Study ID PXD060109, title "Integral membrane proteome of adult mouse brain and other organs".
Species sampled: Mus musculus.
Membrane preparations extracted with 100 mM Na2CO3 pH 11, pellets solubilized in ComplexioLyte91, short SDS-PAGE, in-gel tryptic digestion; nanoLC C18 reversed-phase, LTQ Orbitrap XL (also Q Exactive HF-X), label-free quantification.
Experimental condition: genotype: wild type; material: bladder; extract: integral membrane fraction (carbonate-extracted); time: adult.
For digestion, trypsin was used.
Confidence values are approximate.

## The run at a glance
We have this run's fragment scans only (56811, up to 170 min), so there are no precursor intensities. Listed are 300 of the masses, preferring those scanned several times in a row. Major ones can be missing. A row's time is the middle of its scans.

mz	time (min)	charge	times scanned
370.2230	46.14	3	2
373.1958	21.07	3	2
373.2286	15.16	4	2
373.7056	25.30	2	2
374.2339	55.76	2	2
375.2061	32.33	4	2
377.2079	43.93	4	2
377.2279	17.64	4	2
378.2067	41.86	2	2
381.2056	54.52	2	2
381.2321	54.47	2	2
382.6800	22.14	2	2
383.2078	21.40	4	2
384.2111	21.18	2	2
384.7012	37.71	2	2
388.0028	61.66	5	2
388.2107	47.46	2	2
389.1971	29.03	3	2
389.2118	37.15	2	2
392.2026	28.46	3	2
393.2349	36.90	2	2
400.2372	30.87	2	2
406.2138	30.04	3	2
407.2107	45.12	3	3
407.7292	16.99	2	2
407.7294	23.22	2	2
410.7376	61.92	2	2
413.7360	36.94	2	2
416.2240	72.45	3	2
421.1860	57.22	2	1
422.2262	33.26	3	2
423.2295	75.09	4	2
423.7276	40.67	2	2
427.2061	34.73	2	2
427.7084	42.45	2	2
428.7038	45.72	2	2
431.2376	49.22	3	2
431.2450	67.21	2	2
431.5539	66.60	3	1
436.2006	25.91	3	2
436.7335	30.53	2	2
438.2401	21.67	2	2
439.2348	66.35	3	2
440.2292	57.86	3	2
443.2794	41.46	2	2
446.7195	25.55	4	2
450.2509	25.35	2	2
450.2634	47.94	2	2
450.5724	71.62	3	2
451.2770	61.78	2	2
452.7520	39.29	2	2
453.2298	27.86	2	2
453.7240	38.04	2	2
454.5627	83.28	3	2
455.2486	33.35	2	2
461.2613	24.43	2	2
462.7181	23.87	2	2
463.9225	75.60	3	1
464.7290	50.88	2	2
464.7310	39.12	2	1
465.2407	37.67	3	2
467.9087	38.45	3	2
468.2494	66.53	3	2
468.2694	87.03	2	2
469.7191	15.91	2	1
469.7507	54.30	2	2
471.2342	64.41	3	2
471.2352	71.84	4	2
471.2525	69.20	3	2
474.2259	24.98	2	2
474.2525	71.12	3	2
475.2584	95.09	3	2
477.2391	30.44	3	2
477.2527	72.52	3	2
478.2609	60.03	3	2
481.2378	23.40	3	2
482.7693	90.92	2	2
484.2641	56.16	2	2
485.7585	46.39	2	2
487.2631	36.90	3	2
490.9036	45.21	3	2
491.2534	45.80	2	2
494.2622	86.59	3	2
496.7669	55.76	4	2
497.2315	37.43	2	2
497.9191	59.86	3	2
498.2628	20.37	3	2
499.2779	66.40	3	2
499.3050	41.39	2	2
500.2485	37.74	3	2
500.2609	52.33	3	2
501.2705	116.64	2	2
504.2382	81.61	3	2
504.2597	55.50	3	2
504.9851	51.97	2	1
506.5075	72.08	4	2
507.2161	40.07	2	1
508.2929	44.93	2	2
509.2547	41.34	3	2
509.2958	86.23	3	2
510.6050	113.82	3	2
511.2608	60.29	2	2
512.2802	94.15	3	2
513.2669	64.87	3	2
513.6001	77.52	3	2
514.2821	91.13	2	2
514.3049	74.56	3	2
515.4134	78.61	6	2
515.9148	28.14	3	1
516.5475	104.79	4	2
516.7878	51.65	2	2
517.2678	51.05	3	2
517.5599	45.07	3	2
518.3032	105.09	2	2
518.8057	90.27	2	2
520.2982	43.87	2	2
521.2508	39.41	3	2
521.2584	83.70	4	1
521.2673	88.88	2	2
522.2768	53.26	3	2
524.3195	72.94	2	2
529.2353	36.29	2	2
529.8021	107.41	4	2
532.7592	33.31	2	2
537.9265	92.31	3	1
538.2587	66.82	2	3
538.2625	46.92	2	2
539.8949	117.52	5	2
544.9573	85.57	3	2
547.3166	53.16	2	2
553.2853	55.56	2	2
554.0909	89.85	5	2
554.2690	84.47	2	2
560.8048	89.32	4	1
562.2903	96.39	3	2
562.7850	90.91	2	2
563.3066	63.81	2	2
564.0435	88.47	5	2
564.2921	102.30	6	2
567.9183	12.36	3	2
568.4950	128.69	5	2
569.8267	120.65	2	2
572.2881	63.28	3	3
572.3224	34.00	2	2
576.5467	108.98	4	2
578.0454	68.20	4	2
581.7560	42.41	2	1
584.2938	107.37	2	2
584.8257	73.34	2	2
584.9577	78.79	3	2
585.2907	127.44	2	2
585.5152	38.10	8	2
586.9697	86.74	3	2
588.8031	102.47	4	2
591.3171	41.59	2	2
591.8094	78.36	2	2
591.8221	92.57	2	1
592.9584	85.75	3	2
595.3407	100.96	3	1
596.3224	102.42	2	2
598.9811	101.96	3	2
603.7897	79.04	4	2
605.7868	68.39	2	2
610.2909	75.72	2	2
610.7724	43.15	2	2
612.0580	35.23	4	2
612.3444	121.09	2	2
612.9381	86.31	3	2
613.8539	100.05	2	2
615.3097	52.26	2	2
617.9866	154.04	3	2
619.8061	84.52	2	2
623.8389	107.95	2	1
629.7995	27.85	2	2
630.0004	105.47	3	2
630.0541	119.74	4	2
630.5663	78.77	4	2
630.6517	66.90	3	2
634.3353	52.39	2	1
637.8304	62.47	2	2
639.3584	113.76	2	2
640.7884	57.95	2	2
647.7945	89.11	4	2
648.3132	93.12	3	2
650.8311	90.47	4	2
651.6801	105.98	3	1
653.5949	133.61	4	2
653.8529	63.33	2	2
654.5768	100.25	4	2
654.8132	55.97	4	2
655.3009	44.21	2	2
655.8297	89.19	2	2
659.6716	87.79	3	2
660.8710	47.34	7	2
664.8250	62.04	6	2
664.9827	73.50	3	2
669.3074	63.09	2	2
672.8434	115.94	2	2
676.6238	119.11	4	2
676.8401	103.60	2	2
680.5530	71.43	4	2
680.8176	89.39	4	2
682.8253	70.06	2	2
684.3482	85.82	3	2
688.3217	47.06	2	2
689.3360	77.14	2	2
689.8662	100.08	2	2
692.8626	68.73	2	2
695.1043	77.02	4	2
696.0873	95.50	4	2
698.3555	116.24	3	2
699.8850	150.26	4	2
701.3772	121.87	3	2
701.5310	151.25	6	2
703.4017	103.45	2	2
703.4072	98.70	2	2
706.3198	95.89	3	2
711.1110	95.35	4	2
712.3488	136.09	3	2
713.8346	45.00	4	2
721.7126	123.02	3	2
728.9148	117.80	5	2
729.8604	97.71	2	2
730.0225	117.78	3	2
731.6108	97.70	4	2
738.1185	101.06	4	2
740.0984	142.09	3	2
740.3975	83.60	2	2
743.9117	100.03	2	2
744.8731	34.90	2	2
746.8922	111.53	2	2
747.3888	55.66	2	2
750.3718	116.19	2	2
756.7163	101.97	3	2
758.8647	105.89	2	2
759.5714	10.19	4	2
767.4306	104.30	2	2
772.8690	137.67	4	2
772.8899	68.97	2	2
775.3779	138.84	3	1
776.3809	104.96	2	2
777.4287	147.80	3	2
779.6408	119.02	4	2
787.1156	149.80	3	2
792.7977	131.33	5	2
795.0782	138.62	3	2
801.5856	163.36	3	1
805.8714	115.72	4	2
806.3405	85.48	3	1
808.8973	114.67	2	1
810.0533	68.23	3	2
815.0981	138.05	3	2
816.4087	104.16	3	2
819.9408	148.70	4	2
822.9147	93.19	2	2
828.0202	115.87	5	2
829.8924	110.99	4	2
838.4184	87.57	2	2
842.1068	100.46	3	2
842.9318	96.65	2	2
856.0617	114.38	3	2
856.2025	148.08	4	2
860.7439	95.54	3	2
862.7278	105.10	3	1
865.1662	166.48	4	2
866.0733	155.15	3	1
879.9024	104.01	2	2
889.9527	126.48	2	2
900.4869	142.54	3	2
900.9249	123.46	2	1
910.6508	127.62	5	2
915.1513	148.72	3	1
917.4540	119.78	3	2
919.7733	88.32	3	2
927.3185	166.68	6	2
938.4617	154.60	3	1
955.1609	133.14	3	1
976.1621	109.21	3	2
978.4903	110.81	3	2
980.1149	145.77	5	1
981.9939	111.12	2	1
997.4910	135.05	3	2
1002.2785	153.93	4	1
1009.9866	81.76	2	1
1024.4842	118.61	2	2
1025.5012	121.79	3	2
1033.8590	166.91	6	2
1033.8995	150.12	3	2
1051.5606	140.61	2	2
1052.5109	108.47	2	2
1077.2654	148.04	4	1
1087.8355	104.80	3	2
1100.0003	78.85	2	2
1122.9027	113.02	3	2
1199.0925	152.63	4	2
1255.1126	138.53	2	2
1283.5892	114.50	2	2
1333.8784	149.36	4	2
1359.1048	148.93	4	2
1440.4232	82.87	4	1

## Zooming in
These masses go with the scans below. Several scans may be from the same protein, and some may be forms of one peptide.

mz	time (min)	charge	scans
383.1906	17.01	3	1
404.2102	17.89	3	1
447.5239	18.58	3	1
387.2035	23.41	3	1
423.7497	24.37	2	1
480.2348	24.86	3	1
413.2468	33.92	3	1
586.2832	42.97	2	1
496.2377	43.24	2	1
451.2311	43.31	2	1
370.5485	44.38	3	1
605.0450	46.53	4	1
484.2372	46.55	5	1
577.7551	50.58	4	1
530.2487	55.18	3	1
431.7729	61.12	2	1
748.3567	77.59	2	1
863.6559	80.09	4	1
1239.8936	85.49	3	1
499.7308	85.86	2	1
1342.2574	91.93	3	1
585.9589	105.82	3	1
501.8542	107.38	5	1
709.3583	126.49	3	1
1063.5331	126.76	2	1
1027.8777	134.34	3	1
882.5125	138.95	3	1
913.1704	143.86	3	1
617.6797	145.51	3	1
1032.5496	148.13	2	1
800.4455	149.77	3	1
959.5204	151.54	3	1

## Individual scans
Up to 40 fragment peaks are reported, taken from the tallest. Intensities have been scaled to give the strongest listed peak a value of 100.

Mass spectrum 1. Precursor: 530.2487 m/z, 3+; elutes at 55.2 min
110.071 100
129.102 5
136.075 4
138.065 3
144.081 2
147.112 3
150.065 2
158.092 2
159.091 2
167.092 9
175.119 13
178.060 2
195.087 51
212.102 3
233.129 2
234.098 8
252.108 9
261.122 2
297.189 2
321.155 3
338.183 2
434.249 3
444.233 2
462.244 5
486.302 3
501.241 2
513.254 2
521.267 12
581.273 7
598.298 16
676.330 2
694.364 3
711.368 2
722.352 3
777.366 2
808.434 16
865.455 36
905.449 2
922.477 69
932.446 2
Fragment annotation: -
Best candidate: none found
Some peaks fit a peptide that may have been co-isolated: HGGPLPYYR [z=2] - y1 at 175.119 | b2 at 195.087 | b3 at 252.108 | y2 at 338.183 | b5 at 462.244 | y4 at 598.298 | y6 at 808.434 | y7 at 865.455 | y8 at 922.477

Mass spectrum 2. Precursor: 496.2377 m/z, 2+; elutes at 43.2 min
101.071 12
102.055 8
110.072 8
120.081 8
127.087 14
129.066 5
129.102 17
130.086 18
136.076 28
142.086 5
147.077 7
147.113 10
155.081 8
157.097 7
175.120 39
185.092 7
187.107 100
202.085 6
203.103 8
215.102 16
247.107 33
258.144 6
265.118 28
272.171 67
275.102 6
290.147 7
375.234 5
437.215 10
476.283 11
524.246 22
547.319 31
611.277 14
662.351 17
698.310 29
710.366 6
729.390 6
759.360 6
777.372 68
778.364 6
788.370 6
Fragment annotation: y1 at 175.120 | a2 at 187.107 | b2 at 215.102 | y3 at 375.234 | y4 at 476.283 | y5 at 547.319 | y6 at 662.351 | y7-H2O at 759.360 | y7 at 777.372
Best candidate: DVDDATLSR
Posterior probability: 99%
Likely co-fragmented peptide: EYSSSFDR [z=2] - y2 at 290.147 | y3 at 437.215 | y4 at 524.246 | y5 at 611.277 | y6 at 698.310

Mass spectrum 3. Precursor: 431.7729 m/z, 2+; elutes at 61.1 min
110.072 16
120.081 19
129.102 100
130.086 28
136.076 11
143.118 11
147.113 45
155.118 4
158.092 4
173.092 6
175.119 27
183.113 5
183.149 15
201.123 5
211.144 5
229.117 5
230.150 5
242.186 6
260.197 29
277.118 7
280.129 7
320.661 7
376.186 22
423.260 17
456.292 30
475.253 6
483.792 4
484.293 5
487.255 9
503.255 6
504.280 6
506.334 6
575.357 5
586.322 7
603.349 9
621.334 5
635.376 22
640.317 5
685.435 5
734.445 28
Fragment annotation: immonium F at 120.081 | y1-H2O at 129.102 | y1-NH3 at 130.086 | y1 at 147.113 | VE-CO internal at 201.123 | b2-NH3 at 211.144 | VE internal at 229.117 | y2-H2O at 242.186 | y2 at 260.197 | EF internal at 277.118 | VEF internal at 376.186 | prec-NH3^2 at 423.260 | VEFV internal at 475.253 | b4-NH3 at 487.255 | b4 at 504.280 | y4 at 506.334 | a5 at 575.357 | b5-NH3 at 586.322 | b5 at 603.349 | y5 at 635.376 | y6 at 734.445
Best candidate: KVEFVLK
Posterior probability: 99%

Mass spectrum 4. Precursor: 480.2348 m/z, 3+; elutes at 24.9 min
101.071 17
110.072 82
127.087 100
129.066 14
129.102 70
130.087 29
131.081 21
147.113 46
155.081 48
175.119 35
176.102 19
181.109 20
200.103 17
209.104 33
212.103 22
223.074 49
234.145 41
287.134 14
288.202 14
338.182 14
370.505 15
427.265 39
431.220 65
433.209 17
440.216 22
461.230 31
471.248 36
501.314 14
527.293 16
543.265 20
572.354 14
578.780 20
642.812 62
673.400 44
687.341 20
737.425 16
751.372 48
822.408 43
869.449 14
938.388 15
Fragment annotation: immonium Q at 101.071 | immonium H at 110.072 | a2 at 127.087 | y1-H2O at 129.102 | y1-NH3 at 130.087 | y1 at 147.113 | b2 at 155.081 | GAA internal at 200.103 | b3 at 212.103 | y2 at 234.145 | GAAS internal at 287.134 | y13^3 at 461.230 | y9^2 at 543.265 | y10^2 at 578.780 | y12^2 at 642.812 | y7 at 869.449
Best candidate: GPGAASEHQQEISK
Posterior probability: 99%

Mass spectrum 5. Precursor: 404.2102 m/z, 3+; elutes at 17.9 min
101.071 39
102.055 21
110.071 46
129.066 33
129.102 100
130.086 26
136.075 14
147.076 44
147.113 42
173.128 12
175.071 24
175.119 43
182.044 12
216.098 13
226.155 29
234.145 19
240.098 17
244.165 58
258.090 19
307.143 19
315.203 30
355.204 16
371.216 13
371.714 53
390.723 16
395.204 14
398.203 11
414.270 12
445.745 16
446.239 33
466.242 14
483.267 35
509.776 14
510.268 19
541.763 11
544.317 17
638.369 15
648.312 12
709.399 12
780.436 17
Fragment annotation: immonium Q at 101.071 | immonium H at 110.071 | y1-H2O at 129.102 | y1-NH3 at 130.086 | a2 at 147.076 | y1 at 147.113 | b2 at 175.071 | SQ internal at 216.098 | y2-H2O at 226.155 | y2 at 244.165 | y3 at 315.203 | y7^2 at 355.204 | y8^2 at 390.723 | ASHV internal at 395.204 | prec-H2O^3 at 398.203 | y4 at 414.270 | y9-H2O^2 at 445.745 | y9-NH3^2 at 446.239 | y10-H2O^2 at 509.776 | y10-NH3^2 at 510.268 | y7 at 709.399 | y8 at 780.436
Best candidate: SSQQAASHVAPK
Posterior probability: 99%

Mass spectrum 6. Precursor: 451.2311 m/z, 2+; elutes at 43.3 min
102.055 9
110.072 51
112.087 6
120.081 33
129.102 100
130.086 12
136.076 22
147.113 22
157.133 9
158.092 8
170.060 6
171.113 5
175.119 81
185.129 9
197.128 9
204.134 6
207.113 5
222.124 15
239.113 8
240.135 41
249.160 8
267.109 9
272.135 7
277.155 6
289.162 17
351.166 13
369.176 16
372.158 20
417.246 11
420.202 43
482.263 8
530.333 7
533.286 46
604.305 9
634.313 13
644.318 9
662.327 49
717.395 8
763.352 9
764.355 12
Fragment annotation: immonium E at 102.055 | immonium R-NH3 at 112.087 | y1-NH3 at 158.092 | y1 at 175.119 | b2-H2O at 222.124 | b2 at 240.135 | y2-NH3 at 272.135 | y2 at 289.162 | b3-H2O at 351.166 | b3 at 369.176 | y3 at 420.202 | b4 at 482.263 | y4 at 533.286 | y5-H2O at 644.318 | y5 at 662.327
Best candidate: (pyro)-QKELMNR
Posterior probability: 99%

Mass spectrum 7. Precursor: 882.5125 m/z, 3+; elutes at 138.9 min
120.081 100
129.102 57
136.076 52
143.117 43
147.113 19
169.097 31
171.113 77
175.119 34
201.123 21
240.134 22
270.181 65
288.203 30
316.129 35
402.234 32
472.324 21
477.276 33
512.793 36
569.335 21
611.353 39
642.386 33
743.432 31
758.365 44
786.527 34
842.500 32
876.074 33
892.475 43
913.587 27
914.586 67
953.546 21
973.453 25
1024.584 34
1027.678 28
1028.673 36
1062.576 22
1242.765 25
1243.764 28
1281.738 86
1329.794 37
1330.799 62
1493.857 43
Fragment annotation: -
Best candidate: unassigned

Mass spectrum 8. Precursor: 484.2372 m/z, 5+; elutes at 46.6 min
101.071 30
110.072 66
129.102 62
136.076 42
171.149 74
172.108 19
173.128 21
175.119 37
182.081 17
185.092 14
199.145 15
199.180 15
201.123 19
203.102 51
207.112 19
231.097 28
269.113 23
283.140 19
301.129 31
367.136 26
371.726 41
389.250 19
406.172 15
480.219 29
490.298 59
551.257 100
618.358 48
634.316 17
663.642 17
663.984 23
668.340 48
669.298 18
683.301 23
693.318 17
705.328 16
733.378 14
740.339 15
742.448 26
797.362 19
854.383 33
Fragment annotation: immonium Q at 101.071 | immonium H at 110.072 | immonium Y at 136.076 | a2 at 171.149 | y1 at 182.081 | b2 at 199.145 | y2 at 269.113 | y3 at 406.172 | y17^3 at 663.642 | y6 at 693.318 | y19^3 at 740.339
Best candidate: VVTESQKEQHSDLDKSSIHSY
Posterior probability: 90%
Likely co-fragmented peptide: DNHLAPGQQTTLR [z=3] - y1 at 175.119 | b3 at 367.136 | y3 at 389.250 | b4 at 480.219 | y4 at 490.298 | b5 at 551.257 | y5 at 618.358 | b7 at 705.328

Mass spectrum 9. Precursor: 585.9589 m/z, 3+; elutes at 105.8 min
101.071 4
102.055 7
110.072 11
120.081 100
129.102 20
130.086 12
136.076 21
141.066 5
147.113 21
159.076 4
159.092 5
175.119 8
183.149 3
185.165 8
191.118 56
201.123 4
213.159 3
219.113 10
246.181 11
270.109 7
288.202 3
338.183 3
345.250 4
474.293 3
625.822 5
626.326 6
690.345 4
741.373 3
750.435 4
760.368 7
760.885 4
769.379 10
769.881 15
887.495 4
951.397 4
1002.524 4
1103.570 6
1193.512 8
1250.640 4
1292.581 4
Fragment annotation: immonium E at 102.055 | immonium H at 110.072 | immonium F at 120.081 | y1-H2O at 129.102 | y1-NH3 at 130.086 | immonium Y at 136.076 | GT-H2O internal at 141.066 | y1 at 147.113 | GT internal at 159.076 | a2 at 191.118 | b2 at 219.113 | y2 at 246.181 | y3 at 345.250 | y4 at 474.293 | y10^2 at 625.822 | y10^2 13C at 626.326 | y11^2 at 690.345 | y6 at 750.435 | y13-H2O^2 at 760.368 | y13^2 at 769.379 | y13^2 13C at 769.881 | y7 at 887.495 | y8 at 1002.524 | y9 at 1103.570 | y10 at 1250.640
Best candidate: AFGTEFTDHYIEVVK
Posterior probability: 99%

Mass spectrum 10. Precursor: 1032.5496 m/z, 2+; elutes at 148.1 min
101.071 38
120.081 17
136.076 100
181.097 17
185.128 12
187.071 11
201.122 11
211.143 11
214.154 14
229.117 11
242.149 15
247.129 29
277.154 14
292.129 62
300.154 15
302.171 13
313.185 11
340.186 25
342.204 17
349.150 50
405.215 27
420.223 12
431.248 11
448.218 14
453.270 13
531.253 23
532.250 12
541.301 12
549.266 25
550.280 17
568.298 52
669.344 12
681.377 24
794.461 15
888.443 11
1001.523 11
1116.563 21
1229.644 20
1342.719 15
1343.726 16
Fragment annotation: immonium Q at 101.071 | immonium Y at 136.076 | LA internal at 185.128 | AD internal at 187.071 | VT internal at 201.122 | PL internal at 211.143 | QL-CO internal at 214.154 | y2-H2O at 229.117 | QL internal at 242.149 | y2 at 247.129 | LY internal at 277.154 | YQ internal at 292.129 | y3-H2O at 300.154 | QLA internal at 313.185 | PLE internal at 340.186 | IDI internal at 342.204 | b3 at 349.150 | LYQ internal at 405.215 | a4 at 420.223 | y4 at 431.248 | b4 at 448.218 | PLEI internal at 453.270 | b5-H2O at 531.253 | y5-H2O at 541.301 | b5 at 549.266 | PLEID internal at 568.298 | PLEIDI internal at 681.377 | b8 at 888.443 | b9 at 1001.523 | b10 at 1116.563 | b11 at 1229.644 | b12 at 1342.719 | b12 13C at 1343.726
Best candidate: YGQVTPLEIDILYQLADL
Posterior probability: 99%

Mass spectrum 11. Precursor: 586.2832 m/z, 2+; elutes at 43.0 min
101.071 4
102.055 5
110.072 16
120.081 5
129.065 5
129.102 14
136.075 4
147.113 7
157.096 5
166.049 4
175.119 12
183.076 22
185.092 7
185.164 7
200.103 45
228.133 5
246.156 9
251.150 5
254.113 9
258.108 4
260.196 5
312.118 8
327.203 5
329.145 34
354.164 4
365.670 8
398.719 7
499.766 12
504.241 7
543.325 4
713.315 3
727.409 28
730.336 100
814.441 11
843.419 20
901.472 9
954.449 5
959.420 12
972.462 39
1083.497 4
Fragment annotation: immonium Q at 101.071 | immonium E at 102.055 | y1 at 175.119 | b2-NH3 at 183.076 | b2 at 200.103 | y2 at 246.156 | QE internal at 258.108 | b3-NH3 at 312.118 | b3 at 329.145 | y6^2 at 365.670 | y4 at 504.241 | y6-NH3 at 713.315 | y6 at 730.336 | y7 at 843.419 | y8-H2O at 954.449 | y8 at 972.462 | y9-NH3 at 1083.497
Best candidate: AQELPEEEAR
Posterior probability: 99%
Likely co-fragmented peptide: SSPSSPSPTLGR [z=2] - y5 at 543.325 | y7 at 727.409 | y8 at 814.441 | y9 at 901.472

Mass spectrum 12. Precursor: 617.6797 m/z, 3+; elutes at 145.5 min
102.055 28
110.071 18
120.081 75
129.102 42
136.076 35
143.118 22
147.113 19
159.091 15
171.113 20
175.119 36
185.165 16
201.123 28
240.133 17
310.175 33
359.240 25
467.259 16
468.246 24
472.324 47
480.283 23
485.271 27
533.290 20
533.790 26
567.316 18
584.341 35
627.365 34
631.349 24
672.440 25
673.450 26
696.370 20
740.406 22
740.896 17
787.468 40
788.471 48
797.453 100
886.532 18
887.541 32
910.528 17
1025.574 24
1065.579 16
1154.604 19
Fragment annotation: immonium F at 120.081 | y1-H2O at 129.102 | immonium Y at 136.076 | LG-CO internal at 143.118 | y1 at 147.113 | LG internal at 171.113 | b3-H2O at 240.133 | y2 at 310.175 | b5-H2O at 467.259 | b5-NH3 at 468.246 | y4 at 480.283 | b5 at 485.271 | b6-NH3 at 567.316 | b6 at 584.341 | y13^2 at 740.896 | y7 at 797.453 | y8 at 910.528 | y9 at 1025.574 | y10 at 1154.604
Best candidate: VSALNVLQ(deam)DLGLFGLYK
Posterior probability: 98%

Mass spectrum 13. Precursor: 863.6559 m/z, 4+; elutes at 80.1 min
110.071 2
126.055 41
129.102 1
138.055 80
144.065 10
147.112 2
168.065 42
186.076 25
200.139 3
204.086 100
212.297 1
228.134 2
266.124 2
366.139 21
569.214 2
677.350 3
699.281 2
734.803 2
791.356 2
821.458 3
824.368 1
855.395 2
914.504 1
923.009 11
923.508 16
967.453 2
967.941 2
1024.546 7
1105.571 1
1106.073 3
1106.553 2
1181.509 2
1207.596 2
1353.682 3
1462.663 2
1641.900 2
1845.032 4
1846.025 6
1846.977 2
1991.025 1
Fragment annotation: -
Best candidate: unknown

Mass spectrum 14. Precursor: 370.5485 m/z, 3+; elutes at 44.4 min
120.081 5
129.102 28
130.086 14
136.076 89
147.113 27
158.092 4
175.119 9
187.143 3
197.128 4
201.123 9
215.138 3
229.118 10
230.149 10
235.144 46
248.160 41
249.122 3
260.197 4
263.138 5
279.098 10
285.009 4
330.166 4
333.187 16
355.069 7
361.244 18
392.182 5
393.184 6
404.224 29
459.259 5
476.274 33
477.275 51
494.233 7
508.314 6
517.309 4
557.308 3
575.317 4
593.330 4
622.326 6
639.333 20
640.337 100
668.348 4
Fragment annotation: immonium Y at 136.076 | y1-NH3 at 158.092 | y1 at 175.119 | y3 at 333.187 | y4 at 404.224 | b9-H2O^2 at 459.259 | y5 at 517.309 | b5-H2O at 575.317 | b5 at 593.330
Best candidate: KIYSTLAGTR
Posterior probability: 90%

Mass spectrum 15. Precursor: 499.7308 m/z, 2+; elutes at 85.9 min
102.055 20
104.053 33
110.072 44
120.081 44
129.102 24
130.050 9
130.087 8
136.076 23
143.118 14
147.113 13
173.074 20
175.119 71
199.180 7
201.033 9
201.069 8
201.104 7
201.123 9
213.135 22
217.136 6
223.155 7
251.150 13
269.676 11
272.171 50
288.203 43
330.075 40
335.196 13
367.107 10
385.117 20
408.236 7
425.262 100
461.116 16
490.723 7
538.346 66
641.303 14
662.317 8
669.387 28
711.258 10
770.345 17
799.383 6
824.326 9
Fragment annotation: immonium E at 102.055 | immonium M at 104.053 | immonium H at 110.072 | y1 at 175.119 | b2 at 201.033 | LH-CO internal at 223.155 | LH internal at 251.150 | y4^2 at 269.676 | y2 at 288.203 | b3 at 330.075 | y5^2 at 335.196 | y3-NH3 at 408.236 | y3 at 425.262 | b4 at 461.116 | prec-H2O^2 at 490.723 | y4 at 538.346 | y5 at 669.387 | b6 at 711.258
Best candidate: C(pyrocam)GEMLHIR
Posterior probability: 75%
Runners-up: something unlisted [25%]

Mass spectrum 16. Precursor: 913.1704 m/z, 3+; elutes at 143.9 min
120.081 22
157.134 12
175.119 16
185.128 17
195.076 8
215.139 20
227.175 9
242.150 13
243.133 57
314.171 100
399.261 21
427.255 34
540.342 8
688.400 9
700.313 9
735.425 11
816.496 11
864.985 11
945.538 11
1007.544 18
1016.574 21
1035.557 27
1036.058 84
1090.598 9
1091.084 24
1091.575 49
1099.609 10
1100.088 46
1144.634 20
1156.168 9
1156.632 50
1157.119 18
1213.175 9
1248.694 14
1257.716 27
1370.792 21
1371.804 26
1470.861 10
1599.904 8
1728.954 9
Fragment annotation: AL-CO internal at 157.134 | y1 at 175.119 | AL internal at 185.128 | a2 at 215.139 | LL internal at 227.175 | LQ internal at 242.150 | b2 at 243.133 | b3 at 314.171 | a4 at 399.261 | b4 at 427.255 | b5 at 540.342 | y6 at 688.400 | y7 at 816.496 | y8 at 945.538 | y9 at 1016.574 | y19^2 at 1035.557 | y20-NH3^2 at 1091.084 | y10 at 1144.634 | y11 at 1257.716 | y12 at 1370.792 | y12 13C at 1371.804
Best candidate: LEALLQGGEVEEVILQAEKELSLAR
Posterior probability: 99%

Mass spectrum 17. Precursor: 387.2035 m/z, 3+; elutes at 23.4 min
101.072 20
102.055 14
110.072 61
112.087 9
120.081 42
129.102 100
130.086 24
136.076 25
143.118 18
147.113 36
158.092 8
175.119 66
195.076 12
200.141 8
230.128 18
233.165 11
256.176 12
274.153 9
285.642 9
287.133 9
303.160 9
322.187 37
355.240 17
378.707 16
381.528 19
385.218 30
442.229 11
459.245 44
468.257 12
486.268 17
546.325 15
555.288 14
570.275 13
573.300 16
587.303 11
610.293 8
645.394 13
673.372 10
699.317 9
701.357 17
Fragment annotation: immonium Q at 101.072 | immonium E at 102.055 | immonium H at 110.072 | immonium R-NH3 at 112.087 | b2-NH3^2 at 120.081 | y1-NH3 at 158.092 | y1 at 175.119 | y3^2 at 230.128 | b2 at 256.176 | y4-NH3^2 at 285.642 | y2 at 322.187 | prec-NH3^3 at 381.528 | b3 at 385.218 | y3 at 459.245 | b4-H2O at 468.257 | b4 at 486.268 | b5-H2O at 555.288 | y4-NH3 at 570.275 | b5 at 573.300 | y4 at 587.303 | b6 at 701.357
Best candidate: RVETSQHFR
Posterior probability: 99%

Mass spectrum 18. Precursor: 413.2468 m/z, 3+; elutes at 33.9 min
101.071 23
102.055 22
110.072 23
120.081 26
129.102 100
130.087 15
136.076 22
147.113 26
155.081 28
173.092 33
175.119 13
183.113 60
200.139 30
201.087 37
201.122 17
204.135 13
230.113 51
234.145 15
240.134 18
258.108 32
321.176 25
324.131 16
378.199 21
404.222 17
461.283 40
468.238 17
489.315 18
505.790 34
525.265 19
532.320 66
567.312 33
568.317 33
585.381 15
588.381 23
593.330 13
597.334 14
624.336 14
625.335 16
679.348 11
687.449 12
Against scan 14, the neutral mass is about 128.09 Da heavier. Shared peaks include that scan's b5. Shifted by that mass: scan 14's y3 to 461.283 (y4 here), y4 to 532.320 (y5 here).
Fragment annotation: y1-H2O at 129.102 | y1-NH3 at 130.087 | immonium Y at 136.076 | y1 at 147.113 | y4 at 461.283 | y5 at 532.320 | b5 at 593.330
Best candidate: KIYSTLAGTRK
Posterior probability: 90%

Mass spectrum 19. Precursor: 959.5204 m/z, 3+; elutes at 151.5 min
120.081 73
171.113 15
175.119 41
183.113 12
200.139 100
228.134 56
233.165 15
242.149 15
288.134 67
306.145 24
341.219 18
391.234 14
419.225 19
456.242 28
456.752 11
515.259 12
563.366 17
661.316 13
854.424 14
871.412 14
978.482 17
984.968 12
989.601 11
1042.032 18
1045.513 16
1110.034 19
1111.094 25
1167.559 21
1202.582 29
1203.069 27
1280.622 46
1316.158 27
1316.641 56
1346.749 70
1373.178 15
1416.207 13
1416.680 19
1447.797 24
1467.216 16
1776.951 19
Fragment annotation: immonium F at 120.081 | a2 at 200.139 | b2 at 228.134 | b3 at 341.219 | b4 at 456.242 | y4 at 563.366 | PFTVTD internal at 661.316 | y8 at 989.601 | y19^2 at 1111.094 | y11 at 1346.749 | y12 at 1447.797 | y15 at 1776.951
Best candidate: NILDLSPFTVTDLTPMEIVVDIFRK
Posterior probability: 90%

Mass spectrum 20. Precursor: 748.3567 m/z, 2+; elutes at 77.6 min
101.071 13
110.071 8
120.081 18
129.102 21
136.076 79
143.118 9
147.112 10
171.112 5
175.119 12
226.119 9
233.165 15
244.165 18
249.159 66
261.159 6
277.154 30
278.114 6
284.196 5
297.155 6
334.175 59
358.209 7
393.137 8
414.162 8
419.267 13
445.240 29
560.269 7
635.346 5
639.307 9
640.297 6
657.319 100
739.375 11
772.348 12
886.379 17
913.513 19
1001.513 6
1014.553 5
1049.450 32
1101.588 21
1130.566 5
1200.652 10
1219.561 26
Fragment annotation: y1-H2O at 129.102 | immonium Y at 136.076 | LG-CO internal at 143.118 | y1 at 147.112 | LG internal at 171.112 | y2 at 244.165 | a2 at 249.159 | b2 at 277.154 | YN internal at 278.114 | LGL internal at 284.196 | b3 at 334.175 | y3 at 358.209 | YND internal at 393.137 | PN(deam)SN internal at 414.162 | y4 at 445.240 | y5 at 560.269 | y6-H2O at 639.307 | y6-NH3 at 640.297 | y6 at 657.319 | y7 at 772.348 | y8 at 886.379 | y9 at 1049.450 | y11 at 1219.561
Best candidate: YLGLYNDPN(deam)SNPK
Posterior probability: 98%

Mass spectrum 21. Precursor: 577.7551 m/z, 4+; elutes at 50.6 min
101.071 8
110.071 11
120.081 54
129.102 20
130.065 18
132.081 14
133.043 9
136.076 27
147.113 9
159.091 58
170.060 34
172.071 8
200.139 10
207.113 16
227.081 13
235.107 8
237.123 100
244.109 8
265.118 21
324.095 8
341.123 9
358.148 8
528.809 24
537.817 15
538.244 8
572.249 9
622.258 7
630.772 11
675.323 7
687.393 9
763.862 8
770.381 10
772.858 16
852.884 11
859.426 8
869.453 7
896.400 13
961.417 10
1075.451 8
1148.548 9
Fragment annotation: immonium Q at 101.071 | y1-H2O at 129.102 | immonium C(cam) at 133.043 | y1 at 147.113 | y11-H2O^2 at 572.249
Best candidate: EQSIC(cam)AAEEQPTEDGQSDANK at M+1
Posterior probability: 45%
Runners-up: something unlisted [55%]

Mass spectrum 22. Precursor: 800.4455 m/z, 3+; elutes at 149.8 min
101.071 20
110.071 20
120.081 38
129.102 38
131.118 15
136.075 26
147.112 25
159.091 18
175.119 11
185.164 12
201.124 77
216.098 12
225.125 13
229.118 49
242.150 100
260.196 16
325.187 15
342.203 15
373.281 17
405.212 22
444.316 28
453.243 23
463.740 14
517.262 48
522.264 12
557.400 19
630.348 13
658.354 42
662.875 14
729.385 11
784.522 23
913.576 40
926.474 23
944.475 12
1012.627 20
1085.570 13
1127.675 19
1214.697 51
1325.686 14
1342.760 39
Fragment annotation: immonium Q at 101.071 | y1-H2O at 129.102 | immonium Y at 136.075 | y1 at 147.112 | SI internal at 201.124 | QS internal at 216.098 | b2-NH3 at 225.125 | VE internal at 229.118 | b2 at 242.150 | y2 at 260.196 | PGVA internal at 325.187 | y3 at 373.281 | b3 at 405.212 | y4 at 444.316 | PGVAQ internal at 453.243 | y5 at 557.400 | b6 at 658.354 | y12-H2O^2 at 662.875 | b7 at 729.385 | y7 at 784.522 | y8 at 913.576 | b9-H2O at 926.474 | b9 at 944.475 | y9 at 1012.627 | y10 at 1127.675 | y11 at 1214.697 | y12 at 1342.760
Best candidate: IQYPGVAQSIQSDVENLLALLK
Posterior probability: 99%

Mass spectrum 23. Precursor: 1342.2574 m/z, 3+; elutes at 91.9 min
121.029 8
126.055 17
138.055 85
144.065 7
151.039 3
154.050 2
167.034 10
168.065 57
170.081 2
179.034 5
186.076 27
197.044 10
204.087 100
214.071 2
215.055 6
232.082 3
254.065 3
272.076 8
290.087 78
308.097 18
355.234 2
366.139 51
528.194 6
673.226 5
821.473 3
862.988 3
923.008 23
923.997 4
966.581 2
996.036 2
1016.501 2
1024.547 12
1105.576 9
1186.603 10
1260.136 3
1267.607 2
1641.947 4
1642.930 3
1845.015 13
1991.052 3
Fragment annotation: -
Best candidate: unassigned

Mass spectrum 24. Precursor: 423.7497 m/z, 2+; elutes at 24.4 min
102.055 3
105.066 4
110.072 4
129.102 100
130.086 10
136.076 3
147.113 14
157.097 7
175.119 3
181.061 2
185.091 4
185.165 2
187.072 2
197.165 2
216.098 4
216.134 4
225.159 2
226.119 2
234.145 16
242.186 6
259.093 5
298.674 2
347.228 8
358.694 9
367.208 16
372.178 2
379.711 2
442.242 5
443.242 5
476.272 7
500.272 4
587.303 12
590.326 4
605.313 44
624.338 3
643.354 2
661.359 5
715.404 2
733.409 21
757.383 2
Fragment annotation: immonium E at 102.055 | y1-H2O at 129.102 | y1-NH3 at 130.086 | y1 at 147.113 | y2-H2O at 216.134 | b2-NH3 at 225.159 | y2 at 234.145 | b2 at 242.186 | EE internal at 259.093 | y3 at 347.228 | y6-NH3^2 at 358.694 | y6^2 at 367.208 | EEI internal at 372.178 | y4 at 476.272 | b4 at 500.272 | y5-H2O at 587.303 | y5 at 605.313 | y6-H2O at 715.404 | y6 at 733.409
Best candidate: LKEEISK
Posterior probability: 90%

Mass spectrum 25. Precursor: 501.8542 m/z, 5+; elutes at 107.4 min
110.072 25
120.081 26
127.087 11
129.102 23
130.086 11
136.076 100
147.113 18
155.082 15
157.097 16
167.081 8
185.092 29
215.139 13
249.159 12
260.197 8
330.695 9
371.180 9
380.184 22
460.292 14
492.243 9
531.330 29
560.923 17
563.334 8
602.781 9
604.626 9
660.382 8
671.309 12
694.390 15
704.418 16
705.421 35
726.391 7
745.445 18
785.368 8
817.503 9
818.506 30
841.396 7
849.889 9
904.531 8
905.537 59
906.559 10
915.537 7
Fragment annotation: immonium H at 110.072 | immonium F at 120.081 | y1-H2O at 129.102 | y1-NH3 at 130.086 | immonium Y at 136.076 | y1 at 147.113 | b4 at 460.292 | b5 at 531.330 | y10^2 at 602.781 | y15^3 at 604.626 | y11^2 at 671.309 | b6 at 694.390 | y6 at 726.391 | y13^2 at 785.368 | y14^2 at 849.889
Best candidate: KLAFAYLEDLHSEFDEQHGKK
Posterior probability: 90%

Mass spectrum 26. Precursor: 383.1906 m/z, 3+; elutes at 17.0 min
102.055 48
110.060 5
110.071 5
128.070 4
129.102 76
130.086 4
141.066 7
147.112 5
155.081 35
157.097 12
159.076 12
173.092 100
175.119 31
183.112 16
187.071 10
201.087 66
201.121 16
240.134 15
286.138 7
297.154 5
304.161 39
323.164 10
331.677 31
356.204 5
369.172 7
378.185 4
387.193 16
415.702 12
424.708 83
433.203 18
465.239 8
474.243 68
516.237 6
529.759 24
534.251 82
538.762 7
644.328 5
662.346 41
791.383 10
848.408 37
Fragment annotation: immonium E at 102.055 | VG-CO internal at 129.102 | VG internal at 157.097 | GE-CO internal at 159.076 | a2 at 173.092 | y1 at 175.119 | GE internal at 187.071 | b2 at 201.087 | EVG internal at 286.138 | y2 at 304.161 | y5-NH3^2 at 323.164 | y5^2 at 331.677 | y6-H2O^2 at 387.193 | y7-H2O^2 at 415.702 | y7^2 at 424.708 | y3 at 433.203 | y8-H2O^2 at 465.239 | y8^2 at 474.243 | y4-H2O at 516.237 | y9-H2O^2 at 529.759 | y4 at 534.251 | y9^2 at 538.762 | y5 at 662.346 | y6 at 791.383 | y7 at 848.408
Best candidate: AEVGEKTEER
Posterior probability: 99%

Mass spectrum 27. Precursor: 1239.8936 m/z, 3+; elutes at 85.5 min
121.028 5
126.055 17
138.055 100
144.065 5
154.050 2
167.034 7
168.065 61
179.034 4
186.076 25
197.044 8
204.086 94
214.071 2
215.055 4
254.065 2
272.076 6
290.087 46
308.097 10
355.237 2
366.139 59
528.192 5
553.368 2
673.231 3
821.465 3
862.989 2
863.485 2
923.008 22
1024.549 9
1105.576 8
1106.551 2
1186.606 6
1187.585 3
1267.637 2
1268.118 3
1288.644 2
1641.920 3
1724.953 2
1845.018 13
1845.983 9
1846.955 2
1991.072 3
Fragment annotation: -
Best candidate: unknown

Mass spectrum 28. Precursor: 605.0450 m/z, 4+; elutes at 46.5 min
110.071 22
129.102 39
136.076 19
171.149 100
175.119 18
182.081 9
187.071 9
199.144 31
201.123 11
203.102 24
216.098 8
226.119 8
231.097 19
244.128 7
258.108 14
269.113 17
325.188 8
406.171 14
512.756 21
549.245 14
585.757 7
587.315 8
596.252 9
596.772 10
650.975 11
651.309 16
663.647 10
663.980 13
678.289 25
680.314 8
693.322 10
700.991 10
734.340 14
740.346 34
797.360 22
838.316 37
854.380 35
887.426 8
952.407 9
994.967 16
The same neutral mass as scan 8, at another charge and at about the same time. Recurring here: that scan's b2, y1, y2, y3, y6, y17^3 and y19^3.
Fragment annotation: immonium H at 110.071 | immonium Y at 136.076 | a2 at 171.149 | y1 at 182.081 | b2 at 199.144 | VT internal at 201.123 | TE-CO internal at 203.102 | SQ internal at 216.098 | TE internal at 231.097 | DK internal at 244.128 | y2 at 269.113 | y3 at 406.171 | y17^3 at 663.647 | y17^3 13C at 663.980 | y6 at 693.322 | y19^3 at 740.346 | y15^2 at 887.426 | y17^2 at 994.967
Best candidate: VVTESQKEQHSDLDKSSIHSY
Posterior probability: 90%
Likely co-fragmented peptide: EGALC(cam)EENMR [z=2] - y1 at 175.119 | b2 at 187.071 | b3 at 258.108 | y4 at 549.245 | y5 at 678.289 | y6 at 838.316

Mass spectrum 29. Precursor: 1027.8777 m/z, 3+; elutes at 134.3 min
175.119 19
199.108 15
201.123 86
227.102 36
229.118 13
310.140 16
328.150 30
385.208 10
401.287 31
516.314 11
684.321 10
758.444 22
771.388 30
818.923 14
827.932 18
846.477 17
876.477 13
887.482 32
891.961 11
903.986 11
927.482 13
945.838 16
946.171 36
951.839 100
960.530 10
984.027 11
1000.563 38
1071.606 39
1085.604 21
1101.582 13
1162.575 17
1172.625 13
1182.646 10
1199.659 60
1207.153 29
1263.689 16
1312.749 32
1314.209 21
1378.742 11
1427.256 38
Fragment annotation: y1 at 175.119 | PE-CO internal at 199.108 | a2 at 201.123 | PE internal at 227.102 | b2 at 229.118 | PET-H2O internal at 310.140 | PET internal at 328.150 | y3 at 401.287 | y4 at 516.314 | PETLNE internal at 684.321 | y6 at 758.444 | y14^2 at 846.477 | y7 at 887.482 | y15^2 at 903.986 | y24^3 at 951.839 | y16^2 at 960.530 | y8 at 1000.563 | y9 at 1071.606 | y18^2 at 1085.604 | b10 at 1162.575 | y10-NH3 at 1182.646 | y10 at 1199.659 | y20^2 at 1207.153 | y21^2 at 1263.689 | y11 at 1312.749 | y22^2 at 1314.209 | y23^2 at 1378.742 | y24^2 at 1427.256
Best candidate: DLPETLNELHLDHNKIQAIELEDLLR
Posterior probability: 99%

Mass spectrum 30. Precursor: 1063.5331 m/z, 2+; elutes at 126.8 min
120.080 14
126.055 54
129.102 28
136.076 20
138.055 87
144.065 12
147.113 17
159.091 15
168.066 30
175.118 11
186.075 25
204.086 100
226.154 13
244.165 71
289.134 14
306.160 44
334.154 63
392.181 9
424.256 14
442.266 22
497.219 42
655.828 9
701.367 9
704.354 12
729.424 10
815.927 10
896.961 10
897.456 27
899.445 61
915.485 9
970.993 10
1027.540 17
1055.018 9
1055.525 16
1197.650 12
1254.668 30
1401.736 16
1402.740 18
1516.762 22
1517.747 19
Fragment annotation: immonium F at 120.080 | y1-H2O at 129.102 | immonium Y at 136.076 | y1 at 147.113 | immonium W at 159.091 | y2-H2O at 226.154 | y2 at 244.165 | a2 at 306.160 | b2 at 334.154 | YID internal at 392.181 | y4-H2O at 424.256 | y4 at 442.266 | b3 at 497.219 | y14^2 at 701.367 | y17^2 at 896.961 | y9 at 899.445 | y10 at 1027.540 | prec-NH3^2 at 1055.018 | prec-NH3^2 13C at 1055.525 | y12 at 1197.650 | y13 at 1254.668 | y14 at 1401.736 | y14 13C at 1402.740 | y15 at 1516.762
Best candidate: WFYIDFGGLKPSGSEPTPK
Posterior probability: 99%

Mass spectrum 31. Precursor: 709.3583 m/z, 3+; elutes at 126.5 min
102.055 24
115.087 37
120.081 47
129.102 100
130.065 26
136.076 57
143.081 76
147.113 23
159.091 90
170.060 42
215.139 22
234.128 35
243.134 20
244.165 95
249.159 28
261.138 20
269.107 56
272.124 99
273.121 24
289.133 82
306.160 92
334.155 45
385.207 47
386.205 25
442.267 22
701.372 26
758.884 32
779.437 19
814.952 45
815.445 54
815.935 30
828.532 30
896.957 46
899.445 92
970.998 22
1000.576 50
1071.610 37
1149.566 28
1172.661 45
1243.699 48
Same neutral mass as scan 30, at another charge and at about the same time. Recurring here: scan 30's b2, y1, y2, y4, y9, y14^2 and y17^2.
Fragment annotation: immonium E at 102.055 | immonium F at 120.081 | y1-H2O at 129.102 | immonium Y at 136.076 | y1 at 147.113 | immonium W at 159.091 | y2 at 244.165 | a2 at 306.160 | b2 at 334.155 | y4 at 442.267 | y14^2 at 701.372 | y15^2 at 758.884 | y17^2 at 896.957 | y9 at 899.445
Best candidate: WFYIDFGGLKPSGSEPTPK
Posterior probability: 90%
Likely co-fragmented peptide: AAELIANSLATAGDGLIELRK [z=3] - b2 at 143.081 | b3 at 272.124 | b4 at 385.207 | y7 at 828.532 | y9 at 1000.576 | y10 at 1071.610 | y11 at 1172.661 | y12 at 1243.699

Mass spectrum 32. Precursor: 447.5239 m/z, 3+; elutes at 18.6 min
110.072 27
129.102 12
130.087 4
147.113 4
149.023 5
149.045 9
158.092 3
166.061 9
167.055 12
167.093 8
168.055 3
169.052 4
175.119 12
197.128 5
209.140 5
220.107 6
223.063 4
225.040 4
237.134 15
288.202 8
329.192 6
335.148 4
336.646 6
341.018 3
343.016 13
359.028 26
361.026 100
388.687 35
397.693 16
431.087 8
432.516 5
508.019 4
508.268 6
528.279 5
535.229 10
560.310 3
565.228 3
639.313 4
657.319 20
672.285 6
Fragment annotation: y1-NH3 at 158.092 | y1 at 175.119 | y2 at 335.148 | y4 at 535.229
Best candidate: EEWDFVAEC(cam)R
Posterior probability: 45%
Runners-up: something unlisted [55%]

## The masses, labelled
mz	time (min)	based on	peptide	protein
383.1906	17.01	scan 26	AEVGEKTEER	Tmpo
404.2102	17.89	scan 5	SSQQAASHVAPK	Cp
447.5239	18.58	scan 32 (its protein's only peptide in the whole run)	EEWDFVAEC(cam)R (only a guess)	Lrrc2, if the peptide is right (rests on one peptide)
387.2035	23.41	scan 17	RVETSQHFR	Tmpo
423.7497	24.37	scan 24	LKEEISK	-
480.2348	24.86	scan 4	GPGAASEHQQEISK	Cdc42bpb
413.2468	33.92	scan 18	KIYSTLAGTRK	Slc25a12
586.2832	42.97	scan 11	AQELPEEEAR	Sspn
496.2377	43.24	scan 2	DVDDATLSR	Prph
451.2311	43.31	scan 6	(pyro)-QKELMNR	Aqp3
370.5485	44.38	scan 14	KIYSTLAGTR	Slc25a12
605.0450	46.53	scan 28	VVTESQKEQHSDLDKSSIHSY	Prph
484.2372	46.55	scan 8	VVTESQKEQHSDLDKSSIHSY	Prph
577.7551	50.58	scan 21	EQSIC(cam)AAEEQPTEDGQSDANK at M+1 (only a guess)	Sec63, if the peptide is right
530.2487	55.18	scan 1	not assigned	-
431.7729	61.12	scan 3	KVEFVLK	Atrn
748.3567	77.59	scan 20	YLGLYNDPN(deam)SNPK	Slc25a12
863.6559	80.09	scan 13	not assigned	-
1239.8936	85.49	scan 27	not assigned	-
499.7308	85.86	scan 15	C(pyrocam)GEMLHIR (uncertain)	Aqp3, if the peptide is right
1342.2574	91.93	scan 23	not assigned	-
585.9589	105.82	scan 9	AFGTEFTDHYIEVVK	Coq8b
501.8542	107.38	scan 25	KLAFAYLEDLHSEFDEQHGKK	Sec22b
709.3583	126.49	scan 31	WFYIDFGGLKPSGSEPTPK	Slc25a12
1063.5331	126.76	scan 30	WFYIDFGGLKPSGSEPTPK	Slc25a12
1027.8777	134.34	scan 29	DLPETLNELHLDHNKIQAIELEDLLR	Bgn
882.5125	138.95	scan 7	not assigned	-
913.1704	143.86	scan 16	LEALLQGGEVEEVILQAEKELSLAR	Ndufa5
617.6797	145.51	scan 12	VSALNVLQ(deam)DLGLFGLYK	Slc25a12
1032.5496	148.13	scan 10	YGQVTPLEIDILYQLADL	Slc25a12
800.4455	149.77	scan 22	IQYPGVAQSIQSDVENLLALLK	Coq8b
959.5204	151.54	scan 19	NILDLSPFTVTDLTPMEIVVDIFRK	Clcn5

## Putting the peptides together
- Scans 2, 8 and 28: 2 peptides of Peripherin (Prph, P15331). These scans cover residues 207-215 and 455-475 of its 475 residues.
- Scans 9 and 22: 2 peptides of Atypical kinase COQ8B, mitochondrial (Coq8b, Q566J8). These scans cover residues 239-260 and 393-407 of its 533 residues.
- Scans 10, 12, 14, 18, 20, 30 and 31: 6 peptides of Electrogenic aspartate/glutamate antiporter SLC25A12, mitochondrial (Slc25a12, Q8BH59). These scans cover residues 43-55, 234-244, 260-277, 466-482 and 604-622 of its 677 residues.
- Scans 17 and 26: 2 peptides of Lamina-associated polypeptide 2, isoforms beta/delta/epsilon/gamma (Tmpo, Q61029). These scans cover residues 260-268 and 328-337 of its 452 residues.